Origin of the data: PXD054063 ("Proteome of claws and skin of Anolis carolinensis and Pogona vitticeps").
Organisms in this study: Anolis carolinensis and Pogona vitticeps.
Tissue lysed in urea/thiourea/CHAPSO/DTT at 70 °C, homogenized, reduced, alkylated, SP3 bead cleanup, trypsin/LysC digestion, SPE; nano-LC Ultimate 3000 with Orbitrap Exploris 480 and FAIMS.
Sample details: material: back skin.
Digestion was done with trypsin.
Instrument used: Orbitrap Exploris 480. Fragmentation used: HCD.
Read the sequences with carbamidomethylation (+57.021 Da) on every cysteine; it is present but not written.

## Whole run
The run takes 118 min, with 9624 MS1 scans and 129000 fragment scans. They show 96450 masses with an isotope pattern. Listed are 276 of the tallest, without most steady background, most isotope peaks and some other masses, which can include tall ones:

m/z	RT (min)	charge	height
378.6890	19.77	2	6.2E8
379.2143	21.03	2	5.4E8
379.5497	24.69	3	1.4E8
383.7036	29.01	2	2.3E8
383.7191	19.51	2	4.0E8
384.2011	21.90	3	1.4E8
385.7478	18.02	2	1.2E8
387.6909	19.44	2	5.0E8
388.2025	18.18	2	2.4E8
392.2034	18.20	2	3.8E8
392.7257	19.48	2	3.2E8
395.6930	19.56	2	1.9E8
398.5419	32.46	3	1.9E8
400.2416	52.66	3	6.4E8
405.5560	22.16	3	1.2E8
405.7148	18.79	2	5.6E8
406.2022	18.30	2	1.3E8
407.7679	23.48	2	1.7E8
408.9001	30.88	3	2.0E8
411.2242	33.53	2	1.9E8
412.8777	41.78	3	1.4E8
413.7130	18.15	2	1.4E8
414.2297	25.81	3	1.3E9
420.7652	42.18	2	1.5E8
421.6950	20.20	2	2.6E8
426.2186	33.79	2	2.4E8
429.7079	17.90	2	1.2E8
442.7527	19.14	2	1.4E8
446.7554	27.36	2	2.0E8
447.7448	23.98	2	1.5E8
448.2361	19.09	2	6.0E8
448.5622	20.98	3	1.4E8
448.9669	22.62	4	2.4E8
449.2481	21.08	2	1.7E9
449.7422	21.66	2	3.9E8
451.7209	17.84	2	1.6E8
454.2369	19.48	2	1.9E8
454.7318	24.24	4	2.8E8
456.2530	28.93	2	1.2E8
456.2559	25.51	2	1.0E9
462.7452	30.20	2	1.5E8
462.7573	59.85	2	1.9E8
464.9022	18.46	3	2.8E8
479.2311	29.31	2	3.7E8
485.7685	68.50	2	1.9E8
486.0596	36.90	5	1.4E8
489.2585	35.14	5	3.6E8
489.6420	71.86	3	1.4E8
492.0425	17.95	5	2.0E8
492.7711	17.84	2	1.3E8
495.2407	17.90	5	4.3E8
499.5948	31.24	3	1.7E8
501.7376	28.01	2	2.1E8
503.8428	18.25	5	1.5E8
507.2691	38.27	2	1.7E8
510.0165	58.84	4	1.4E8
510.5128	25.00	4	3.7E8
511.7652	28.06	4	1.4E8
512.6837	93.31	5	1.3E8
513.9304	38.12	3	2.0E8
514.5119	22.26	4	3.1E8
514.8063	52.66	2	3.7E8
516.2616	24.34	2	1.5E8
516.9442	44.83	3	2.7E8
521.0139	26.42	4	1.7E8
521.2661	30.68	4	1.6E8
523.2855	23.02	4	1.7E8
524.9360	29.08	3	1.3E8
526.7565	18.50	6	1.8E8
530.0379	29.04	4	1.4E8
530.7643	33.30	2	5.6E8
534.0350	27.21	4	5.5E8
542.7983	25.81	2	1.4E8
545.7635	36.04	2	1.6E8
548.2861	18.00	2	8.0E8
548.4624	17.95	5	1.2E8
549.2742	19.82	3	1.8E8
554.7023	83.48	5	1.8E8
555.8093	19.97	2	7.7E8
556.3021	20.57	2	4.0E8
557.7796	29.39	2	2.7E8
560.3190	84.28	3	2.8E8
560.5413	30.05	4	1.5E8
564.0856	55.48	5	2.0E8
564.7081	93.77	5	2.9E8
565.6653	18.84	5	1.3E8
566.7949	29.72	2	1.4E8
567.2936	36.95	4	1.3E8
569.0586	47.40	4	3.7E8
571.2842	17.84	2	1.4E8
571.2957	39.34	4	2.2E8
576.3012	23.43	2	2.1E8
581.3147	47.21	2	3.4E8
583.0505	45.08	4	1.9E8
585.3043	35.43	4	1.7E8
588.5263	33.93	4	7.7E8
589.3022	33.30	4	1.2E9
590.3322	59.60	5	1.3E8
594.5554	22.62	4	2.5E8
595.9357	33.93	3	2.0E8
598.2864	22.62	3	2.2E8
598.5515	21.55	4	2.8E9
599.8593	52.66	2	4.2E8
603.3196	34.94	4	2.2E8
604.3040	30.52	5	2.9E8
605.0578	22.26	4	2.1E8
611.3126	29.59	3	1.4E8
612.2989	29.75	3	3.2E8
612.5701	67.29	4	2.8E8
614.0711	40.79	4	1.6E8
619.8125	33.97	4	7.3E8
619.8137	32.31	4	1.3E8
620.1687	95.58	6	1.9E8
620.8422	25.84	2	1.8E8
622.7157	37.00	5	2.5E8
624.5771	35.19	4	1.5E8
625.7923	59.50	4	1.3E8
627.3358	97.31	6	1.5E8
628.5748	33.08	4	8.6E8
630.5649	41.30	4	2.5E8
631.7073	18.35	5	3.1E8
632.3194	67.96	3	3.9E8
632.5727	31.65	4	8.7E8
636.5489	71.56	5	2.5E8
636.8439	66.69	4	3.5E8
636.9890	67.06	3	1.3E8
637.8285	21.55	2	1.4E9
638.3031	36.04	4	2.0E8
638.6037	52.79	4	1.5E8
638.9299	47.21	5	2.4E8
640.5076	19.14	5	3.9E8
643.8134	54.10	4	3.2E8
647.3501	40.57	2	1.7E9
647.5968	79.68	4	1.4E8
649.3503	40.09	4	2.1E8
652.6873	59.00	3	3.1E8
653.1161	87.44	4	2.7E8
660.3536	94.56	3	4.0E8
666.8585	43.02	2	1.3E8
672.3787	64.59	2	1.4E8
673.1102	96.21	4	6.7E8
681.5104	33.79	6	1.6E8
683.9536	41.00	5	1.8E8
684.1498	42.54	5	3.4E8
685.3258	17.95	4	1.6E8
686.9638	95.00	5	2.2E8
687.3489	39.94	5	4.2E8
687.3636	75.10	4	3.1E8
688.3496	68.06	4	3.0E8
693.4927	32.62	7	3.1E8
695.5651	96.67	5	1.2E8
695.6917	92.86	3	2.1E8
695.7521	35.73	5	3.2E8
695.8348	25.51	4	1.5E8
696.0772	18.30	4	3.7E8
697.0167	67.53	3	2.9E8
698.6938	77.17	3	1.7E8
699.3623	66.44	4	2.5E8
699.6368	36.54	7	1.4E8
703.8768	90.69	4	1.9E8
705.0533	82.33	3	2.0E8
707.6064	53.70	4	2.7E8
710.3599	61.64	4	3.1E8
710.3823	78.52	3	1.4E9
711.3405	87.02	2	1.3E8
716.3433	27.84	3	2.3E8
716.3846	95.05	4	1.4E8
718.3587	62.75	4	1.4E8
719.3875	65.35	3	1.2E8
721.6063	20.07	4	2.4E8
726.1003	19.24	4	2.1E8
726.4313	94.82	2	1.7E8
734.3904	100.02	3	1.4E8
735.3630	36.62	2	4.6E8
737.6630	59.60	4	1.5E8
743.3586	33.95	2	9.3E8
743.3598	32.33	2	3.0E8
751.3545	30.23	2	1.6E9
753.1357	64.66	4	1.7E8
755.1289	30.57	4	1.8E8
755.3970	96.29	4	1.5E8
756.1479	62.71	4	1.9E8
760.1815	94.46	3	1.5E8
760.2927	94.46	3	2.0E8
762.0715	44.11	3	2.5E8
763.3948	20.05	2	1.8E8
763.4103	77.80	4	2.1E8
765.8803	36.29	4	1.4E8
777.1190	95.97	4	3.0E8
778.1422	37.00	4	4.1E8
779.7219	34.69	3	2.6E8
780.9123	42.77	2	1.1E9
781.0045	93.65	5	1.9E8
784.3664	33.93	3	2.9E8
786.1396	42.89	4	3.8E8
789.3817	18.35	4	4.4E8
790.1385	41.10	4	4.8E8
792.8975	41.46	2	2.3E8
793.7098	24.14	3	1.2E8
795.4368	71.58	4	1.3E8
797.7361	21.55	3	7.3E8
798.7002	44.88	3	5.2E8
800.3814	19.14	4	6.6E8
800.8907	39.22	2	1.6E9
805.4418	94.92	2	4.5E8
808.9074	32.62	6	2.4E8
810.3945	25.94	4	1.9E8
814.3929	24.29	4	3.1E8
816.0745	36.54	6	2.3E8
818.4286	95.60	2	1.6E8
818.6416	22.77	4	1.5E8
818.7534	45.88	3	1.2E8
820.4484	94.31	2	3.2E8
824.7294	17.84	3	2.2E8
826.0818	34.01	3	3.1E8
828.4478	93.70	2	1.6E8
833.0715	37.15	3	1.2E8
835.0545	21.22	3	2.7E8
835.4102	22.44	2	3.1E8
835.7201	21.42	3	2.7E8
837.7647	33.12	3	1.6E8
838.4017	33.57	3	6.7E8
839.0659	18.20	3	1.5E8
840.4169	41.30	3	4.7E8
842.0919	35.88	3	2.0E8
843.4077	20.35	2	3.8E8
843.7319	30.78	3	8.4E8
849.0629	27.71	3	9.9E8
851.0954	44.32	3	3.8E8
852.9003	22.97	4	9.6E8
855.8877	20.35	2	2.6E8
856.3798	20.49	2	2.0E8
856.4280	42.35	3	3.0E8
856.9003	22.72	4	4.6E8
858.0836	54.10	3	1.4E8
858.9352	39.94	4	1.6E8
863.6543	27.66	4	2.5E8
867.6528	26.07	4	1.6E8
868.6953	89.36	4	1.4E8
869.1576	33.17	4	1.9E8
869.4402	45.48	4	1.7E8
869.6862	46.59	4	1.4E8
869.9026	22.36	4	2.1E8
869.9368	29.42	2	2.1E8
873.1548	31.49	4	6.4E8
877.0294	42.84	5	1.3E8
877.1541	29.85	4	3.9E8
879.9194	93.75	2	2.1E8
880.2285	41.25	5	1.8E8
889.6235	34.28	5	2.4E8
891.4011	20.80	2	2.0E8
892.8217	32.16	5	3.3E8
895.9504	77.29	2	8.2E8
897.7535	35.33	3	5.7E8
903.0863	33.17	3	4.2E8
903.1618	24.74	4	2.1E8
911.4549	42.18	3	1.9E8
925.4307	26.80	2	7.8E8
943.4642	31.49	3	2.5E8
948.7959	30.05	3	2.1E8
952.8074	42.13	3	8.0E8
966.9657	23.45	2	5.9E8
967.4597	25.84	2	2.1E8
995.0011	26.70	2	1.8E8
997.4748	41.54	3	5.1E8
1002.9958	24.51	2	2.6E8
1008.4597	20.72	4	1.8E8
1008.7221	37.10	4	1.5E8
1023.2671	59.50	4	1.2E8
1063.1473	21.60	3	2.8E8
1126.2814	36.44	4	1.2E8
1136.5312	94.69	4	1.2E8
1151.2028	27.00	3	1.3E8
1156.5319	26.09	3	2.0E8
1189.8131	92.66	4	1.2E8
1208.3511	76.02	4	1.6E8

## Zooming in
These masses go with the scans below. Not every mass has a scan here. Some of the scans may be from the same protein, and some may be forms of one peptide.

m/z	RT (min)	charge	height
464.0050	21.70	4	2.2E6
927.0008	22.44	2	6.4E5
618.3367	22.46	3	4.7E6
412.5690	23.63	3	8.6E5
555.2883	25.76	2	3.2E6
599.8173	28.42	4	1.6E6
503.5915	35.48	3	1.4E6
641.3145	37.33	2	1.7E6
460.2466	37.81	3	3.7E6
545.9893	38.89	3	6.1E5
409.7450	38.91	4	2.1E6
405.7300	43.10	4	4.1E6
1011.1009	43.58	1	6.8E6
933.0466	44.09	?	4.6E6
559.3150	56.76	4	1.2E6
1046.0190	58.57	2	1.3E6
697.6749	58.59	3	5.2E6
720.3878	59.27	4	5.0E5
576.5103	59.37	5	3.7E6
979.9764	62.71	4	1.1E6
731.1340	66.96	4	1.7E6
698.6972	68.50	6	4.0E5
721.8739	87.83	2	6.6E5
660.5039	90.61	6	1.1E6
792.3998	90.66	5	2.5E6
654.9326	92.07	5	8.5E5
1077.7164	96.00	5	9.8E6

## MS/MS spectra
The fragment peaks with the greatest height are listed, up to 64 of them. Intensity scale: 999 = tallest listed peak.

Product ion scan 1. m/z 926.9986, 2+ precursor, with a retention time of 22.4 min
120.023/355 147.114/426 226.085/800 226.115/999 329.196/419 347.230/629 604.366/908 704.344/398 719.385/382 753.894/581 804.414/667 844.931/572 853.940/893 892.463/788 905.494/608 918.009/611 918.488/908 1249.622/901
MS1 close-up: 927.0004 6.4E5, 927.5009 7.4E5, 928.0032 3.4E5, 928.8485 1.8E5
Ion assignments: y1 (147.114) | b3 (329.196) | y3 (347.230) | y6 (604.366) | b13^2 (704.344) | y7 (719.385) | b14^2 (753.894) | b15^2 (804.414) | b16-H2O^2 (844.931) | b16^2 (853.940) | b8 (892.463) | precursor-H2O^2 (918.009) | precursor-NH3^2 (918.488) | b11 (1249.622)
Match: TARPHITDNKDGTVTVK, probability 99%
From: Filamin-C isoform X1 (FLNC, A0ABM5GLI9)

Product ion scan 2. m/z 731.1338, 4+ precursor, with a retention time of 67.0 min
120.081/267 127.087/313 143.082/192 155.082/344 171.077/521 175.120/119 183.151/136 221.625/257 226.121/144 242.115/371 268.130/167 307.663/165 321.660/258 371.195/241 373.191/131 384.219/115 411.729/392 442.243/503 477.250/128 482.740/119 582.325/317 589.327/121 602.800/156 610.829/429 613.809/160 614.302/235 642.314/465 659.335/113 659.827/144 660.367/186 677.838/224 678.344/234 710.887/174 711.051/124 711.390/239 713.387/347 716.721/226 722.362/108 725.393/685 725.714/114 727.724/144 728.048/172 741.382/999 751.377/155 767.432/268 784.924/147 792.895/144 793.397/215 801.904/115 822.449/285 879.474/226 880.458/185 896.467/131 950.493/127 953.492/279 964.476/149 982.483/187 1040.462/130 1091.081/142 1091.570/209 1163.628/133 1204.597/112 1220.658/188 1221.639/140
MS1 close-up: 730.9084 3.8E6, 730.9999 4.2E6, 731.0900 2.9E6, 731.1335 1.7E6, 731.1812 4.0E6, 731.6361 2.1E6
Ion assignments: imm F (120.081) | int PG-CO (127.087) | int PG (155.082) | y1 (175.120) | int PGS (242.115) | b5^2 (321.660) | b6^2 (371.195) | int PFQ (373.191) | y7^2 (384.219) | y9^2 (477.250) | b9-H2O^2 (482.740) | y11^2 (582.325) | y12^2 (610.829) | b11^2 (613.809) | b5 (642.314) | y13^2 (660.367) | b12^2 (677.838) | b12^2 iso1 (678.344) | y14^2 (710.887) | y14^2 iso1 (711.390) | a6 (713.387) | y21^3 (727.724) | b6 (741.382) | b13^2 (751.377) | y7 (767.432) | b14-H2O^2 (792.895) | b14-H2O^2 iso1 (793.397) | b14^2 (801.904) | y8 (896.467) | y9 (953.492) | b9-H2O (964.476) | b9 (982.483) | y21^2 (1091.081) | y11 (1163.628) | y12 (1220.658)
Match: YRGQHVPGSPFQFTVGPLGEGGAHK(+43.01)VR, probability 80%
From: Filamin-C isoform X1 (FLNC, A0ABM5GLI9), if the peptide is right

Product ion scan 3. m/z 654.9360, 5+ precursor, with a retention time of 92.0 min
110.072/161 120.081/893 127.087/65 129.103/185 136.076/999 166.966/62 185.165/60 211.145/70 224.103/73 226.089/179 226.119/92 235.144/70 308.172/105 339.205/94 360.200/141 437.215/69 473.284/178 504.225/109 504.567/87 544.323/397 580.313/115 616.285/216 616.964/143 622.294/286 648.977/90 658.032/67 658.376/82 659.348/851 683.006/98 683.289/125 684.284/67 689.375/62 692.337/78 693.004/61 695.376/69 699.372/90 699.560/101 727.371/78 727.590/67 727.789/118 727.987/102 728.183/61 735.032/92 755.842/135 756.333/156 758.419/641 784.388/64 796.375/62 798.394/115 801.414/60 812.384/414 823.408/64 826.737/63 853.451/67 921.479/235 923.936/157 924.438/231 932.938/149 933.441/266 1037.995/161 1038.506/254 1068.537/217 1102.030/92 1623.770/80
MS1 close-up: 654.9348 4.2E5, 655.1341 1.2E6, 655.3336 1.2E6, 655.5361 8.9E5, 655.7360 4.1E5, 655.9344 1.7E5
Ion assignments: imm H (110.072) | imm F (120.081) | imm Y (136.076) | int IP (211.145) | b3 (308.172) | int PLQ (339.205) | y3 (360.200) | b4 (437.215) | y4 (473.284) | b13^3 (504.225) | y5 (544.323) | int PGSPLQ (580.313) | b17^3 (622.294) | y6 (659.348) | b6 (683.289) | b19^3 (692.337) | b20^3 (735.032) | b13^2 (755.842) | y7 (758.419) | b7 (796.375) | b14^2 (812.384) | y8 (921.479) | b17-H2O^2 (923.936) | b17-NH3^2 (924.438) | b17^2 (932.938) | b25^3 (933.441) | b19^2 (1037.995) | y9 (1068.537) | b20^2 (1102.030) | b14 (1623.770)
Match: GLHEMDIKYDGNHIPGSPLQFYVDAINAR, probability 90%
From: Filamin-C isoform X1 (FLNC, A0ABM5GLI9)

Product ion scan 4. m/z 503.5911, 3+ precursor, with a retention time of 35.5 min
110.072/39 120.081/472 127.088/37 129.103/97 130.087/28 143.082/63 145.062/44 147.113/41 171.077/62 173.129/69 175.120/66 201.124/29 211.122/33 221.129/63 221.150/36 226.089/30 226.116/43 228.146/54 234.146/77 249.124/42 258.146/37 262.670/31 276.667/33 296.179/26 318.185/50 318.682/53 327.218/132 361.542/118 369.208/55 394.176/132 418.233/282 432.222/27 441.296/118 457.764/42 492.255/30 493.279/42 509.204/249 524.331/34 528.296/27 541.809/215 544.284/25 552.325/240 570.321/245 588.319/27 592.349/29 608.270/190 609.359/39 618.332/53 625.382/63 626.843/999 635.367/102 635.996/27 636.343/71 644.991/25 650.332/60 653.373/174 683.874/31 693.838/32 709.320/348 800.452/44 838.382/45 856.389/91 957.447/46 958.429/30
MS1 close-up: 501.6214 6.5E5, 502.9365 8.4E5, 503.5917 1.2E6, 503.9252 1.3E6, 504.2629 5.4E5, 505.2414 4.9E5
Ion assignments: imm F (120.081) | y1-H2O (129.103) | y1-NH3 (130.087) | y1 (147.113) | int TV-CO (173.129) | int TV (201.124) | b2-NH3 (211.122) | int TF-CO (221.129) | b2 (228.146) | y2 (234.146) | int TF (249.124) | b5^2 (276.667) | b6-H2O^2 (318.185) | b6-NH3^2 (318.682) | b3 (327.218) | y3 (394.176) | y4 (509.204) | a5 (524.331) | b5 (552.325) | y5 (608.270) | a6 (625.382) | b6-H2O (635.367) | b6-NH3 (636.343) | b6 (653.373) | y6 (709.320) | b7 (800.452) | y7-H2O (838.382) | y7 (856.389) | y8 (957.447)
Match: ARVPQTFTVDCSK, probability 99%
From: Filamin-C isoform X1 (FLNC, A0ABM5GLI9)

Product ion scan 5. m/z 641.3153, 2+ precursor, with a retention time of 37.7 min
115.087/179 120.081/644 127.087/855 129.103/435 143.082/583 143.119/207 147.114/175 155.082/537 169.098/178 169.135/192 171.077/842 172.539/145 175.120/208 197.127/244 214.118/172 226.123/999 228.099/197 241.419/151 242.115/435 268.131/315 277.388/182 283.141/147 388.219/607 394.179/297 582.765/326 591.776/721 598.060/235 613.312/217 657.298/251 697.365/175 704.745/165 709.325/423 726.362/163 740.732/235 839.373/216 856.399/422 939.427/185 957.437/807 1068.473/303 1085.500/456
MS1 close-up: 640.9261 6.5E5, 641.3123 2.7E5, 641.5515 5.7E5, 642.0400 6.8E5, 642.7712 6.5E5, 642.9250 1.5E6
Against scan 4, this peptide measures about 227.14 Da lighter. Shared peaks include scan 4's y1, y3, y6, y7 and y8.
Ion assignments: imm F (120.081) | y1-H2O (129.103) | y1 (147.114) | a2 (169.135) | b2 (197.127) | y3 (394.179) | y10-H2O^2 (582.765) | y10^2 (591.776) | y6 (709.325) | y7-NH3 (839.373) | y7 (856.399) | y8-H2O (939.427) | y8 (957.437) | y9-NH3 (1068.473) | y9 (1085.500)
Match: VPQTFTVDCSK, probability 99%
From: Filamin-C isoform X1 (FLNC, A0ABM5GLI9)

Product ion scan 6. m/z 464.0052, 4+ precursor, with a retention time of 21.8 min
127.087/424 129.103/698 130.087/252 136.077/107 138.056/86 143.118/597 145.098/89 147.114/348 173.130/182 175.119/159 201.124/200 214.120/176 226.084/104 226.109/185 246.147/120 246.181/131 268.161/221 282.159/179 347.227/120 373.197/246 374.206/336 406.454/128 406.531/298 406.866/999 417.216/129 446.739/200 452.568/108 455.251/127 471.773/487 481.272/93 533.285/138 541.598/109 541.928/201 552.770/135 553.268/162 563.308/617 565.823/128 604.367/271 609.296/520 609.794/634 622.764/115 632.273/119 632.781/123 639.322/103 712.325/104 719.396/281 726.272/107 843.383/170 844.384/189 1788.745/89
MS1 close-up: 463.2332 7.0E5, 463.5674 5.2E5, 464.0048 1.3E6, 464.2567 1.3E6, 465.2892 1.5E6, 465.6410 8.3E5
Same neutral mass as scan 1, in a different charge state. The peaks in common include scan 1's y1, y3, y6 and y7.
Ion assignments: y1-H2O (129.103) | y1-NH3 (130.087) | a2 (145.098) | y1 (147.114) | y2 (246.181) | b5^2 (282.159) | y3 (347.227) | b11^3 (417.216) | b8^2 (446.739) | y9^2 (481.272) | b5 (563.308) | y6 (604.367) | y7 (719.396)
Match: TARPHITDNKDGTVTVK, probability 90%
From: Filamin-C isoform X1 (FLNC, A0ABM5GLI9)

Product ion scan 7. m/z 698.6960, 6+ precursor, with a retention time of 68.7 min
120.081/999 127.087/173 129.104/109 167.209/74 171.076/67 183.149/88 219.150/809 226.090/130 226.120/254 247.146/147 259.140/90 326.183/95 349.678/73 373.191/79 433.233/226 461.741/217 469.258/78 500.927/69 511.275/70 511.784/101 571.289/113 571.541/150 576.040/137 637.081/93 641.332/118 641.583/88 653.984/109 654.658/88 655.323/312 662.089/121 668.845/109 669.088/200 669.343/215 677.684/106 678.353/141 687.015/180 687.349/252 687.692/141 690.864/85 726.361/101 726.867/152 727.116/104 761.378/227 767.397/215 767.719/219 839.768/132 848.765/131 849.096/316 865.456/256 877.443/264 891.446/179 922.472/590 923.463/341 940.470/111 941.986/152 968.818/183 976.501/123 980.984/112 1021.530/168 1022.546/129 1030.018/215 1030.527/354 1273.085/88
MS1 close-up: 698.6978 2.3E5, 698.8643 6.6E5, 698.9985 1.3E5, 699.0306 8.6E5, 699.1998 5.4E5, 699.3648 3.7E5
Ion assignments: imm F (120.081) | y1-H2O (129.104) | a2 (219.150) | b2 (247.146) | b3-H2O (326.183) | int PFQ (373.191) | y9^2 (433.233) | y10^2 (461.741) | y5 (469.258) | y11^2 (511.275) | y7 (655.323) | y14-NH3^2 (690.864) | y9 (865.456) | y10 (922.472) | y19^2 (941.986) | y11 (1021.530)
Match: FVPQEMGPHTVNVKYRGQHVPGSPFQFTVGPLGEGGAHK, probability 60%
From: Filamin-C isoform X1 (FLNC, A0ABM5GLI9), if the peptide is right

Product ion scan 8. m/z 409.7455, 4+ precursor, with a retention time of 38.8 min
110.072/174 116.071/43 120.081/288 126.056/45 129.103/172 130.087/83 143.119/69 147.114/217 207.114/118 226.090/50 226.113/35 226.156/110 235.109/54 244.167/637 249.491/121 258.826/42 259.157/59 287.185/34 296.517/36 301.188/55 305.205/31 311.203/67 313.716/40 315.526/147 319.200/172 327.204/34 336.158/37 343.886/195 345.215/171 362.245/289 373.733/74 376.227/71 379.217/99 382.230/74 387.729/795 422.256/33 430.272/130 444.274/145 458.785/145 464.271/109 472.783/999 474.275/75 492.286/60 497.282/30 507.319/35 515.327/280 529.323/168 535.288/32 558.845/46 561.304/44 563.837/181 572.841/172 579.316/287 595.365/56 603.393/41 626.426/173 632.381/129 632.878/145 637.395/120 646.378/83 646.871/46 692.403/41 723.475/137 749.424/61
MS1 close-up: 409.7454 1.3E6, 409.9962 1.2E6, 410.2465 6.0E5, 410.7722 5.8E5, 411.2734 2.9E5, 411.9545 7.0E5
Ion assignments: imm H (110.072) | imm F (120.081) | y1-H2O (129.103) | y1-NH3 (130.087) | y1 (147.114) | int SF-CO (207.114) | y2-H2O (226.156) | int SF (235.109) | y2 (244.167) | b6^3 (258.826) | b7^3 (296.517) | b8^3 (315.526) | b5^2 (319.200) | y3-H2O (327.204) | int SFT (336.158) | y3 (345.215) | b6-NH3^2 (379.217) | b10^3 (382.230) | b6^2 (387.729) | b7^2 (444.274) | b8^2 (472.783) | y4-H2O (474.275) | y4 (492.286) | b13^3 (497.282) | b9^2 (529.323) | y5-H2O (561.304) | b10-H2O^2 (563.837) | b10^2 (572.841) | y5 (579.316) | b5 (637.395) | b11^2 (646.378) | y6 (692.403) | y7 (749.424)
Match: RLPNRHIGISFTPK, probability 99%
From: Filamin-C isoform X1 (FLNC, A0ABM5GLI9)

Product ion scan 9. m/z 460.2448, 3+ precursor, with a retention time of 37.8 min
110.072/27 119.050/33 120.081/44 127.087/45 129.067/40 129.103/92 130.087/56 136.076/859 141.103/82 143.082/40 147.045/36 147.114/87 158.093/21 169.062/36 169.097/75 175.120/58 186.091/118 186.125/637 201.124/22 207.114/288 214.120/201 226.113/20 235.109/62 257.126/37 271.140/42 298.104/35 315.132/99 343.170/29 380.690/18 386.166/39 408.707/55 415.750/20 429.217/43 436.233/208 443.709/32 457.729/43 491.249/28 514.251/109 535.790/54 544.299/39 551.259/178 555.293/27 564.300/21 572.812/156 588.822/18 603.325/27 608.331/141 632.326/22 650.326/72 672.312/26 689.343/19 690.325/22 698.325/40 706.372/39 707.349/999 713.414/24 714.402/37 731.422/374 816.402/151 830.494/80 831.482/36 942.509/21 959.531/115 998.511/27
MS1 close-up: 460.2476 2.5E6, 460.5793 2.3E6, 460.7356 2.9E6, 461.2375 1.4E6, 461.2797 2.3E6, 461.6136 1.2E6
Ion assignments: imm F (120.081) | y1-H2O (129.103) | y1-NH3 (130.087) | imm Y (136.076) | y1 (147.114) | a2 (207.114) | b2 (235.109) | int AGQ (257.126) | int GQE (315.132) | int AGQE (386.166) | y7^2 (415.750) | y9-NH3^2 (535.790) | y9^2 (544.299) | y10-NH3^2 (564.300) | y10^2 (572.812) | y11^2 (608.331) | y6-H2O (713.414) | y6-NH3 (714.402) | y6 (731.422) | y7 (830.494) | y8-NH3 (942.509) | y8 (959.531)
Match: YAGQEVPRSPFK, probability 99%
From: Filamin-C isoform X1 (FLNC, A0ABM5GLI9)

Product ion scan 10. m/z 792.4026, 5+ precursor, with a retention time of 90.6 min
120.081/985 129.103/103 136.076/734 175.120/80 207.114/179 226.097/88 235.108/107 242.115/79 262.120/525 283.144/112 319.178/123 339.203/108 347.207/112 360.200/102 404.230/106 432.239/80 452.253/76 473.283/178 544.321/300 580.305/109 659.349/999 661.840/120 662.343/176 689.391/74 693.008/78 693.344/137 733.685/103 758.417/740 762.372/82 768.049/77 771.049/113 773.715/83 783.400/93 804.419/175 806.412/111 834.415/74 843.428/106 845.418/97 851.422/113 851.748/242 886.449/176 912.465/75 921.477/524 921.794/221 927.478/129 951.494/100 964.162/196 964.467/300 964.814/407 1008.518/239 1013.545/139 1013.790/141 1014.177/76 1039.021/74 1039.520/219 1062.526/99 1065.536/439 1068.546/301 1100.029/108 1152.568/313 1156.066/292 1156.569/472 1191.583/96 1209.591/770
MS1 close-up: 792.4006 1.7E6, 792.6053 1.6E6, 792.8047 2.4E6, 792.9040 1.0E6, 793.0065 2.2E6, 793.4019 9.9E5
Against scan 3, the neutral mass is about 687.33 Da heavier. Recurring here: that scan's y3, y4, y5, y6, y7, y8 and y9. Shifted by that mass, divided by the ion's charge: scan 3's b14^2 to 1156.066 (b20^2 here), b17^3 to 851.422 (b23^3 here).
Ion assignments: imm F (120.081) | imm Y (136.076) | y1 (175.120) | a2 (207.114) | b2 (235.108) | int PGS (242.115) | int PLQ (339.203) | y3 (360.200) | int PGSPL (452.253) | y4 (473.283) | y5 (544.321) | y6 (659.349) | y7 (758.417) | b20^3 (771.049) | b14^2 (806.412) | b23^3 (851.422) | y8 (921.477) | y9 (1068.546) | b20^2 (1156.066) | b20^2 iso1 (1156.569)
Match: YAPVEKGLHEMDIKYDGNHIPGSPLQFYVDAINAR, probability 90%
From: Filamin-C isoform X1 (FLNC, A0ABM5GLI9)

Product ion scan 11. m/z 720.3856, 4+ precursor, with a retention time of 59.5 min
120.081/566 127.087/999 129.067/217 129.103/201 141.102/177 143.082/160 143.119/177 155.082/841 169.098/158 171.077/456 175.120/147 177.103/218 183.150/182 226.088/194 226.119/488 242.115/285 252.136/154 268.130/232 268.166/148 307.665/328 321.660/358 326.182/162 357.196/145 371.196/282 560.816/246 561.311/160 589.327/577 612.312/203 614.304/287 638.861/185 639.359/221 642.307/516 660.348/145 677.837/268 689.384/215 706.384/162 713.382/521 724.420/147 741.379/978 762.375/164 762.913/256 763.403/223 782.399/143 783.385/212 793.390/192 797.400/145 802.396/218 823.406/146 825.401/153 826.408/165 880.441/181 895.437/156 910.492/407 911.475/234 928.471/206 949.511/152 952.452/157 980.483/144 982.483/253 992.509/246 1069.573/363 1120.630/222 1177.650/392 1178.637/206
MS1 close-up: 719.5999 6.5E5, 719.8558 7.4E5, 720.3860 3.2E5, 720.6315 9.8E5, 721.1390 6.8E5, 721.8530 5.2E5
Ion assignments: imm F (120.081) | int PG-CO (127.087) | int GA (129.067) | int PG (155.082) | y1 (175.120) | int PGS (242.115) | int GPL (268.166) | b5^2 (321.660) | b6^2 (371.196) | y11^2 (560.816) | y12^2 (589.327) | y13^2 (638.861) | y13^2 iso1 (639.359) | b5 (642.307) | b12^2 (677.837) | y14^2 (689.384) | y21^3 (713.382) | y7 (724.420) | b6 (741.379) | y15^2 (762.913) | b14-NH3^2 (793.390) | b24^3 (826.408) | b8 (895.437) | y9 (910.492) | b17^2 (928.471) | b9 (982.483) | y19^2 (992.509) | y21^2 (1069.573) | y11 (1120.630) | y12 (1177.650) | y23-H2O^2 (1178.637)
Match: YRGQHVPGSPFQFTVGPLGEGGAHKVR, probability 90%
From: Filamin-C isoform X1 (FLNC, A0ABM5GLI9)

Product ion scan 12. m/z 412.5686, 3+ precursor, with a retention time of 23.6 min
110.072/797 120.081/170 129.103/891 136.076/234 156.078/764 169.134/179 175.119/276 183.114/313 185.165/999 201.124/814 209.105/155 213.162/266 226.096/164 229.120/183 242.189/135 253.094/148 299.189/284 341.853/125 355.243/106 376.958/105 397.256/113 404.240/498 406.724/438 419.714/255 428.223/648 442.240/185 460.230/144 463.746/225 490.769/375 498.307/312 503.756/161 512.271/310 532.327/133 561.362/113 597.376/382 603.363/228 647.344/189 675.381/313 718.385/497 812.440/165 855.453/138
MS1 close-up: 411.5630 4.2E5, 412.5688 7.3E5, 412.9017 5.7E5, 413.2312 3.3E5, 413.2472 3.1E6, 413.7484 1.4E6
Ion assignments: imm H (110.072) | y1 (175.119) | a2 (185.165) | b2 (213.162) | y9^3 (341.853) | y7-NH3^2 (419.714) | y7^2 (428.223) | y8^2 (463.746) | y9-NH3^2 (503.756) | y9^2 (512.271) | y4 (532.327) | y5 (603.363) | y6 (718.385) | y7 (855.453)
Match: VLPAHDASK(+43.01)VR, probability 85%
From: Filamin-C isoform X1 (FLNC, A0ABM5GLI9)

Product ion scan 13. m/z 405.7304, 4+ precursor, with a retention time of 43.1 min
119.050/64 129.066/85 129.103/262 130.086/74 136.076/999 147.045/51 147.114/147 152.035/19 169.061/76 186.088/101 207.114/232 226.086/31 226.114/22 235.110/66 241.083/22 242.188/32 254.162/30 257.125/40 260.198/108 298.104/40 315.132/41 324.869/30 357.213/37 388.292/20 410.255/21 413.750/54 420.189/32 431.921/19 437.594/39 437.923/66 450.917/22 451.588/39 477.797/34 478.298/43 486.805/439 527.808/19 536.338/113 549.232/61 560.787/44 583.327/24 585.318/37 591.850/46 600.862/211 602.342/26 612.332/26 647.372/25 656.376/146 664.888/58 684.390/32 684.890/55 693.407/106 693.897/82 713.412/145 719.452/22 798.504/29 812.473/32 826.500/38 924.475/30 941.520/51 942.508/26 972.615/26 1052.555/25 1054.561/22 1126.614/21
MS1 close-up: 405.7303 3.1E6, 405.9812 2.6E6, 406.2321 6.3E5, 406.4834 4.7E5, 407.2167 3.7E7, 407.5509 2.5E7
Against scan 9, the neutral mass is about 241.18 Da heavier. The peaks in common include that scan's b2 and y1. Moved by the same mass, divided by the ion's charge: that scan's y6 to 972.615 (y8 here), y7^2 to 536.338 (y9^2 here), y9^2 to 664.888 (y11^2 here), y10^2 to 693.407 (y12^2 here).
Ion assignments: int AG (129.066) | y1-H2O (129.103) | y1-NH3 (130.086) | imm Y (136.076) | y1 (147.114) | int GQ (186.088) | a2 (207.114) | b2 (235.110) | y2-H2O (242.188) | int PR (254.162) | int AGQ (257.125) | y2 (260.198) | int GQE (315.132) | y8^3 (324.869) | y3 (388.292) | b4 (420.189) | y8-H2O^2 (477.797) | y8-NH3^2 (478.298) | y8^2 (486.805) | y9^2 (536.338) | b5 (549.232) | int PRSPF (585.318) | y10-H2O^2 (591.850) | y10^2 (600.862) | y11-NH3^2 (656.376) | y11^2 (664.888) | y12-H2O^2 (684.390) | y12-NH3^2 (684.890) | y12^2 (693.407) | int PRSPFK (713.412) | y6 (719.452) | y8 (972.615)
Match: YAGQEVPRSPFKIK, probability 99%
From: Filamin-C isoform X1 (FLNC, A0ABM5GLI9)

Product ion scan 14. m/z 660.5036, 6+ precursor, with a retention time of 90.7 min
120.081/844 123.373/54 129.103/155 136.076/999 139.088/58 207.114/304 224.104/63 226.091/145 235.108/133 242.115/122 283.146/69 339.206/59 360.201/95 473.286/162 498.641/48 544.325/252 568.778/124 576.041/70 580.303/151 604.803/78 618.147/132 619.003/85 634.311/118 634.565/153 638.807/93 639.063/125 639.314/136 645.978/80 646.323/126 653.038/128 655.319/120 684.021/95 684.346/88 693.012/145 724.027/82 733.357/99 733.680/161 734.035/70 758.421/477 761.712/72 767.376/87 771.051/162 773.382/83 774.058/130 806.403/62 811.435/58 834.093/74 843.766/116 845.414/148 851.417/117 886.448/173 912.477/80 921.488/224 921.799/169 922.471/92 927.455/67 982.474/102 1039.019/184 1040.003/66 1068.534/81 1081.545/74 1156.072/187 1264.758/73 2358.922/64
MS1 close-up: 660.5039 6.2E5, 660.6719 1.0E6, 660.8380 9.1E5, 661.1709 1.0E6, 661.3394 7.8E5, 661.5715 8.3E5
Same neutral mass as scan 10, in a different charge state and at about the same time. The peaks in common include scan 10's b20^2, b20^3, b23^3, y3, y4, y5, y7 and y8.
Ion assignments: imm F (120.081) | imm Y (136.076) | a2 (207.114) | int PGS-H2O (224.104) | b2 (235.108) | int PGS (242.115) | int PLQ (339.206) | y3 (360.201) | y4 (473.286) | y5 (544.325) | b19^3 (733.357) | y7 (758.421) | b20^3 (771.051) | b23^3 (851.417) | y8 (921.488) | b20^2 (1156.072)
Match: YAPVEKGLHEMDIKYDGNHIPGSPLQFYVDAINAR, probability 90%
From: Filamin-C isoform X1 (FLNC, A0ABM5GLI9)

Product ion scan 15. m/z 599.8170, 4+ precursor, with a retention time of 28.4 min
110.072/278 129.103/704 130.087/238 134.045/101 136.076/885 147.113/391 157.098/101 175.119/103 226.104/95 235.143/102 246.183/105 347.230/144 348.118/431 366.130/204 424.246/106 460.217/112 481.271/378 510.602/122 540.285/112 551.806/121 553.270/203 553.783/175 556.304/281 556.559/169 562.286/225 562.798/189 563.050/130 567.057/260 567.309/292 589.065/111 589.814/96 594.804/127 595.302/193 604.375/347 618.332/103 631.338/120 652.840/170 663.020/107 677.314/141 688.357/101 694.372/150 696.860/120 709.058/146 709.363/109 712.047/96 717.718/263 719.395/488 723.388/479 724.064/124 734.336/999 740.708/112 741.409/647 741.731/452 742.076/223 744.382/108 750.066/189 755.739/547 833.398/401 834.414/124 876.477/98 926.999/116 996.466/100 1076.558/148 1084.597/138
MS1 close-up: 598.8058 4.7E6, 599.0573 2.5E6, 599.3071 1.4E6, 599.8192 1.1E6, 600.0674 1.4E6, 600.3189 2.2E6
Ion assignments: imm H (110.072) | y1-H2O (129.103) | y1-NH3 (130.087) | y1 (147.113) | y2 (246.183) | y3 (347.230) | y8^2 (424.246) | y9^2 (481.271) | b10^2 (553.783) | y21^4 (567.057) | y21^4 iso1 (567.309) | y17^3 (618.332) | y19^3 (694.372) | b13-H2O^2 (709.363) | y7 (719.395) | y20^3 (723.388) | y21^3 (755.739) | y16^2 (876.477) | y17^2 (926.999) | y10 (1076.558)
Match: MPSGK(+43.01)TARPHITDNKDGTVTVK, probability 45%; or (+43.01)-MPSGKTARPHITDNKDGTVTVK, probability 40%
From: Filamin-C isoform X1 (FLNC, A0ABM5GLI9)

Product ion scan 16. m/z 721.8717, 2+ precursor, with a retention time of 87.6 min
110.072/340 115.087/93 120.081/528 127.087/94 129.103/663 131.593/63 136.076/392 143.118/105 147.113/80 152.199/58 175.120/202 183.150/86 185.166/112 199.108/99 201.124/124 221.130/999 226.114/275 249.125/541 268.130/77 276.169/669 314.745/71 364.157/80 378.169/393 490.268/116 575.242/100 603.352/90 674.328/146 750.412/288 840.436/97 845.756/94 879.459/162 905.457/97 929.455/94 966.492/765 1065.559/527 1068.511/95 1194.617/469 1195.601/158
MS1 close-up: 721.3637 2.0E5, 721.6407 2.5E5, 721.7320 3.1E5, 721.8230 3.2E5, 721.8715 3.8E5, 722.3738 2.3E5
Ion assignments: imm F (120.081) | y1 (175.120) | a2 (221.130) | b2 (249.125) | y2 (276.169) | b3 (378.169) | y4 (490.268) | y5 (603.352) | y6 (750.412) | y7 (879.459) | y8 (966.492) | y9 (1065.559) | y10 (1194.617)
Match: TFEVSEFIVDTR, probability 90%
From: Filamin-C isoform X1 (FLNC, A0ABM5GLI9)

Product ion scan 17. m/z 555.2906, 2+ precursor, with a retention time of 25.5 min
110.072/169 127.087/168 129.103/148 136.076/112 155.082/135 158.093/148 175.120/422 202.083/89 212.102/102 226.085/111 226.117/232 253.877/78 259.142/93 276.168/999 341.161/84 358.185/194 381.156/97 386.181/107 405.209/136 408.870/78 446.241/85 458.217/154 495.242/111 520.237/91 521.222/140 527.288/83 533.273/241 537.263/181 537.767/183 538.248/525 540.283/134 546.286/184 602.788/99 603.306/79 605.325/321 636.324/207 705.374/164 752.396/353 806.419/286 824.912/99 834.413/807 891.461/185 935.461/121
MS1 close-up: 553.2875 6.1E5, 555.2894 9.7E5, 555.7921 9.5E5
Ion assignments: y1-NH3 (158.093) | y1 (175.120) | b2 (202.083) | y2-NH3 (259.142) | y2 (276.168) | b3-NH3 (341.161) | b3 (358.185) | y3 (405.209) | y7-NH3^2 (446.241) | precursor-H2O^2 (546.286) | y5 (605.325) | b6 (705.374) | y6 (752.396) | a7 (806.419) | b7 (834.413) | b8 (935.461)
Match: SNRFTVETR, probability 99%
From: Filamin-C isoform X1 (FLNC, A0ABM5GLI9)

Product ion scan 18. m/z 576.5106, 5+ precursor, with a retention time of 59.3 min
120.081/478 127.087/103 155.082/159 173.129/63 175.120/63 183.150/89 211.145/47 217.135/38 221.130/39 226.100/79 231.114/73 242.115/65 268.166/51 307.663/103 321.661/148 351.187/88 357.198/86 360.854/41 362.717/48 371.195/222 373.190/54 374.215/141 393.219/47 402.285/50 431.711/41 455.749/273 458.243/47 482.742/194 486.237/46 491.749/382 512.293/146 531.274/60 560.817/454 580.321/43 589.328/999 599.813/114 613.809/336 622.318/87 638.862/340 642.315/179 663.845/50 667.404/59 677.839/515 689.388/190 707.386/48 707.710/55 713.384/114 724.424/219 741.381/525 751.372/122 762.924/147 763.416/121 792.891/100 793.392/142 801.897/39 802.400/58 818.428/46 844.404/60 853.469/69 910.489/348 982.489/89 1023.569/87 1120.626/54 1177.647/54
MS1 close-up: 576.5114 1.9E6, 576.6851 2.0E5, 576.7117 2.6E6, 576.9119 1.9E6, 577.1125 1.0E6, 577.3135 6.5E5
Same neutral mass as scan 11, at another charge and at about the same time. The peaks in common include that scan's y11, y11^2, y12, y12^2, y13^2, y14^2, y15^2 and y21^3.
Ion assignments: imm F (120.081) | int PG-CO (127.087) | int PG (155.082) | y1 (175.120) | int PL-CO (183.150) | int PL (211.145) | int PGS (242.115) | int GPL (268.166) | b5^2 (321.661) | y7^2 (362.717) | b6^2 (371.195) | int PFQ (373.190) | y11^3 (374.215) | y12^3 (393.219) | y3 (402.285) | y9^2 (455.749) | b9-H2O^2 (482.742) | int PGSPF (486.237) | b9^2 (491.749) | y10^2 (512.293) | b10-H2O^2 (531.274) | y11^2 (560.817) | y12-H2O^2 (580.321) | y12^2 (589.328) | b11^2 (613.809) | y13^2 (638.862) | b5 (642.315) | y6 (667.404) | b12^2 (677.839) | y14^2 (689.388) | y21^3 (713.384) | y7 (724.424) | b6 (741.381) | b13^2 (751.372) | y15^2 (762.924) | b14-H2O^2 (792.891) | b14-NH3^2 (793.392) | b14^2 (801.897) | b14^2 iso1 (802.400) | y8 (853.469) | y9 (910.489) | b9 (982.489) | y10 (1023.569) | y11 (1120.626) | y12 (1177.647)
Match: YRGQHVPGSPFQFTVGPLGEGGAHKVR, probability 90%
From: Filamin-C isoform X1 (FLNC, A0ABM5GLI9)

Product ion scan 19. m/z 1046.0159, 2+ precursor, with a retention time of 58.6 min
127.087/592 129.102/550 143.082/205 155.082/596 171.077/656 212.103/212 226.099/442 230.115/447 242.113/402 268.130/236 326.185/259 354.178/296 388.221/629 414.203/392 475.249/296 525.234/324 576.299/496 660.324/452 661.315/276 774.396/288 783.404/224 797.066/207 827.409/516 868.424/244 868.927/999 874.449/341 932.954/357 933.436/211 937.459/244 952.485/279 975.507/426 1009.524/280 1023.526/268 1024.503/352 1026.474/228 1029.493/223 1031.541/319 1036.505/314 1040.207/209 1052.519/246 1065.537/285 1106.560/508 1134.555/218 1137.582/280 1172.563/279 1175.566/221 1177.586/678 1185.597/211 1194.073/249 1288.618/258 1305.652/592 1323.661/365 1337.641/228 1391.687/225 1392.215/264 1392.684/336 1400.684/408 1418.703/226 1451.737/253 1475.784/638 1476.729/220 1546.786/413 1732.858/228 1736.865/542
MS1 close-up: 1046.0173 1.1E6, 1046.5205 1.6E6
Ion assignments: y1-H2O (129.102) | b2-H2O (212.103) | b2 (230.115) | int PSG (242.113) | y4 (388.221) | y5 (475.249) | y6 (576.299) | y9 (874.449) | y10 (975.507) | y11 (1106.560) | y12 (1177.586) | y13-NH3 (1288.618) | y13 (1305.652) | y14 (1418.703) | y16 (1546.786) | y18 (1732.858)
Match: TQEGEAGLQAMTAQVTSPSGK, probability 99%
From: Filamin-C isoform X1 (FLNC, A0ABM5GLI9)

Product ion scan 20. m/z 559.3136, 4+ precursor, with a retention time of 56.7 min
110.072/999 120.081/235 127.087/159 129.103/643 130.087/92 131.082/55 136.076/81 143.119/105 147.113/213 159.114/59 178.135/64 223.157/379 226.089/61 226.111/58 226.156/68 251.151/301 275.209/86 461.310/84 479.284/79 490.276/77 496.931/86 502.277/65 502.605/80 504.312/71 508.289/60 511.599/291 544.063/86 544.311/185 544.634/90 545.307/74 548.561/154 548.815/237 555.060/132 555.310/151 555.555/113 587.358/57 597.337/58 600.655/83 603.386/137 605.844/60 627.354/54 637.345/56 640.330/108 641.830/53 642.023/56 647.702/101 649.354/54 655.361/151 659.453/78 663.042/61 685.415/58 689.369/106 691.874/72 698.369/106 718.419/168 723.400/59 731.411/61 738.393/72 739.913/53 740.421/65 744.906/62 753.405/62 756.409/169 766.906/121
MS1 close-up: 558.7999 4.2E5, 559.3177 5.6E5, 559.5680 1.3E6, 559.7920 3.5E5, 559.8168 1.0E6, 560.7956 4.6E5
Ion assignments: imm H (110.072) | imm F (120.081) | y1-H2O (129.103) | y1-NH3 (130.087) | y1 (147.113) | a2 (223.157) | int PK (226.156) | b2 (251.151) | b5-H2O (490.276) | y4 (504.312) | b5 (508.289) | b14^3 (511.599) | b15^3 (544.634) | precursor-NH3^4 (555.060) | precursor-NH3^4 iso1 (555.310) | precursor-NH3^4 iso2 (555.555) | y5 (603.386) | y11^2 (627.354) | b6-H2O (637.345) | int PKEVGE (640.330) | b6 (655.361) | y6-NH3 (685.415) | b13-H2O^2 (689.369) | b13^2 (698.369) | y13-NH3^2 (731.411) | b7-H2O (738.393) | y13^2 (739.913) | y13^2 iso1 (740.421) | b7 (756.409) | b14^2 (766.906)
Match: HIGISFTPKEVGEHVVSVK(+43.01)K, probability 35%; or HIGISFTPK(+43.01)EVGEHVVSVKK, probability 25%
From: Filamin-C isoform X1 (FLNC, A0ABM5GLI9), if the peptide is right

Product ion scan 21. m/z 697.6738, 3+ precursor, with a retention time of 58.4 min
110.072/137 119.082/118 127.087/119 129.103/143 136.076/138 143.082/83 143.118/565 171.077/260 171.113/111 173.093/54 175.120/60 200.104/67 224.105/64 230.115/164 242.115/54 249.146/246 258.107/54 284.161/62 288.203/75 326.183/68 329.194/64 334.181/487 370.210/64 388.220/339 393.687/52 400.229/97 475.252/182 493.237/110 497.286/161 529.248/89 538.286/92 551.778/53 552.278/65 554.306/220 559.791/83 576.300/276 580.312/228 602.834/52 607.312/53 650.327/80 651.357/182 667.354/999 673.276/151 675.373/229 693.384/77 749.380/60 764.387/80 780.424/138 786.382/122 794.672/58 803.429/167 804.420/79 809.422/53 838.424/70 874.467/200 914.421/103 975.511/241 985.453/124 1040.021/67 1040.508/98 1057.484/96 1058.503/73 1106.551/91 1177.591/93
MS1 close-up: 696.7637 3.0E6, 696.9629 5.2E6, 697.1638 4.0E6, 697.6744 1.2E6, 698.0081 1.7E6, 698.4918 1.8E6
The same neutral mass as scan 19, at another charge and at about the same time. The peaks in common include scan 19's b2, y4, y5, y6, y9, y10, y11 and y12.
Ion assignments: y1-H2O (129.103) | int PSG-H2O (224.105) | b2 (230.115) | int PSG (242.115) | int GEA (258.107) | y4-H2O (370.210) | y4 (388.220) | y5 (475.252) | y6 (576.300) | b7 (673.276) | y7 (675.373) | y8 (803.429) | y17^2 (838.424) | y9 (874.467) | b9 (914.421) | y10 (975.511) | b10 (985.453) | y11 (1106.551) | y12 (1177.591)
Match: TQEGEAGLQAMTAQVTSPSGK, probability 99%
From: Filamin-C isoform X1 (FLNC, A0ABM5GLI9)

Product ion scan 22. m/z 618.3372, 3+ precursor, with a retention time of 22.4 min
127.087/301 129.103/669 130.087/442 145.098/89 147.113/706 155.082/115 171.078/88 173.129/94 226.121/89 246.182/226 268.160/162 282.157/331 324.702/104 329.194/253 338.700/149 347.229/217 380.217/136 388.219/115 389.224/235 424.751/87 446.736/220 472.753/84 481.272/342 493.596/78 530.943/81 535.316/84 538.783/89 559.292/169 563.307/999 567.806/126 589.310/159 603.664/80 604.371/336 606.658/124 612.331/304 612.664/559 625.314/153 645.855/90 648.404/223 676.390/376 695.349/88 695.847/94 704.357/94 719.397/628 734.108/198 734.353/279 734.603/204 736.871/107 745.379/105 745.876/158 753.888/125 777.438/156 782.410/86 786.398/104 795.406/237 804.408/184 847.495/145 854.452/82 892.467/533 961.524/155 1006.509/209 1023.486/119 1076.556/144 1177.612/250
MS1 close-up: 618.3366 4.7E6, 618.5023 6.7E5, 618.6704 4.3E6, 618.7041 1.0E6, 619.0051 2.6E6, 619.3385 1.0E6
The same neutral mass as scan 6, at another charge. Shared peaks include that scan's b5^2, b8^2, y1, y2, y3, y6, y7 and y9^2.
Ion assignments: y1-H2O (129.103) | y1-NH3 (130.087) | a2 (145.098) | y1 (147.113) | b2-H2O (155.082) | y2 (246.182) | b5^2 (282.157) | b3 (329.194) | b6^2 (338.700) | y3 (347.229) | b7-H2O^2 (380.217) | b7^2 (389.224) | b8^2 (446.736) | y9-NH3^2 (472.753) | y9^2 (481.272) | a5 (535.316) | y10^2 (538.783) | b10-NH3^2 (559.292) | b5 (563.307) | b10^2 (567.806) | y11^2 (589.310) | y6 (604.371) | precursor-H2O^3 (612.331) | precursor-NH3^3 (612.664) | b11^2 (625.314) | y12^2 (645.855) | b6 (676.390) | b13-H2O^2 (695.349) | b13-NH3^2 (695.847) | b13^2 (704.357) | y7 (719.397) | b14-NH3^2 (745.379) | b14-NH3^2 iso1 (745.876) | b14^2 (753.888) | b7 (777.438) | b15-H2O^2 (795.406) | b15^2 (804.408) | y8 (847.495) | b8 (892.467) | y9 (961.524) | b9 (1006.509) | y10 (1076.556) | y11 (1177.612)
Match: TARPHITDNKDGTVTVK, probability 99%
From: Filamin-C isoform X1 (FLNC, A0ABM5GLI9)

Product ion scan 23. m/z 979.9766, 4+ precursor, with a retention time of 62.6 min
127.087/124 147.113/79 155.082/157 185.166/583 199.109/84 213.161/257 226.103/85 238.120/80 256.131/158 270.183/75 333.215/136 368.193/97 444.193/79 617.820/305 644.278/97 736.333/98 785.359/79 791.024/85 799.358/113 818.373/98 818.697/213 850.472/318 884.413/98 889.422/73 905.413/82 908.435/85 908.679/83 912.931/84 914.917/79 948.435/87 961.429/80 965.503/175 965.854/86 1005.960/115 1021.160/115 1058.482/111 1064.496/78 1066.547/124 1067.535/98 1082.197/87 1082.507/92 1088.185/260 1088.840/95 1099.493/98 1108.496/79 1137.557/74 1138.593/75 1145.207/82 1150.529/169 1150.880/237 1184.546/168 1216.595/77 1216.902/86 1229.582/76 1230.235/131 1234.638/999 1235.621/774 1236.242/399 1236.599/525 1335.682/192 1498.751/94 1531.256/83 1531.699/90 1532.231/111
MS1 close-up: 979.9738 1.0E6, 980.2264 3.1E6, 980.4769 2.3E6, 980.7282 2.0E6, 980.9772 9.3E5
Ion assignments: y1 (147.113) | a2 (185.166) | b2 (213.161) | int GPT-H2O (238.120) | int GPT (256.131) | b3 (270.183) | y3 (333.215) | y12^2 (617.820) | y8 (850.472) | y9 (965.503) | y29^3 (1021.160) | y10 (1066.547) | y12 (1234.638) | y13 (1335.682) | y14 (1498.751)
Match: VLGPTGMAEPVEVRDNGDGTHTANYTPATDGPYTVSVK, probability 90%
From: Filamin-C isoform X1 (FLNC, A0ABM5GLI9)

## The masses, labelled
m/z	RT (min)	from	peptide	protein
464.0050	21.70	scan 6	TARPHITDNKDGTVTVK	FLNC
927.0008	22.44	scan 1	TARPHITDNKDGTVTVK	FLNC
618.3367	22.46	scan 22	TARPHITDNKDGTVTVK	FLNC
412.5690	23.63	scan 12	VLPAHDASK(+43.01)VR	FLNC
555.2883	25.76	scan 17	SNRFTVETR	FLNC
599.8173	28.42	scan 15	MPSGK(+43.01)TARPHITDNKDGTVTVK (site uncertain)	FLNC
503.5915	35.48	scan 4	ARVPQTFTVDCSK	FLNC
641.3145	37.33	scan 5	VPQTFTVDCSK	FLNC
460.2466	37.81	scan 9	YAGQEVPRSPFK	FLNC
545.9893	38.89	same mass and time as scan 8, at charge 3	RLPNRHIGISFTPK	FLNC
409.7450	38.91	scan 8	RLPNRHIGISFTPK	FLNC
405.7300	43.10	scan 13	YAGQEVPRSPFKIK	FLNC
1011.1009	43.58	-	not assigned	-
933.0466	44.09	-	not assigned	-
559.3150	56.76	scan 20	HIGISFTPKEVGEHVVSVK(+43.01)K (only a guess)	FLNC, if the peptide is right
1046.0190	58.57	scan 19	TQEGEAGLQAMTAQVTSPSGK	FLNC
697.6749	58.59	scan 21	TQEGEAGLQAMTAQVTSPSGK	FLNC
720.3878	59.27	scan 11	YRGQHVPGSPFQFTVGPLGEGGAHKVR	FLNC
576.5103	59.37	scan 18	YRGQHVPGSPFQFTVGPLGEGGAHKVR	FLNC
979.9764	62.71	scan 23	VLGPTGMAEPVEVRDNGDGTHTANYTPATDGPYTVSVK	FLNC
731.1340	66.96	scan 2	YRGQHVPGSPFQFTVGPLGEGGAHK(+43.01)VR (uncertain)	FLNC, if the peptide is right
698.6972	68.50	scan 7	FVPQEMGPHTVNVKYRGQHVPGSPFQFTVGPLGEGGAHK (uncertain)	FLNC, if the peptide is right
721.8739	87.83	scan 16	TFEVSEFIVDTR	FLNC
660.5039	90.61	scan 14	YAPVEKGLHEMDIKYDGNHIPGSPLQFYVDAINAR	FLNC
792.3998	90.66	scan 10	YAPVEKGLHEMDIKYDGNHIPGSPLQFYVDAINAR	FLNC
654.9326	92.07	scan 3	GLHEMDIKYDGNHIPGSPLQFYVDAINAR	FLNC
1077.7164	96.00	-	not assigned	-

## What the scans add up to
- Scans 1, 3, 4, 5, 6, 8, 9, 10, 11, 12, 13, 14, 15, 16, 17, 18, 19, 21, 22 and 23: 15 peptides of Filamin-C isoform X1 (FLNC, A0ABM5GLI9). These scans cover residues 1371-1379, 1462-1474, 1484-1546, 1808-1864, 1999-2012, 2060-2071, 2244-2264 and 2296-2322 of its 2733 residues. Scans 2, 7 and 20 may belong here too.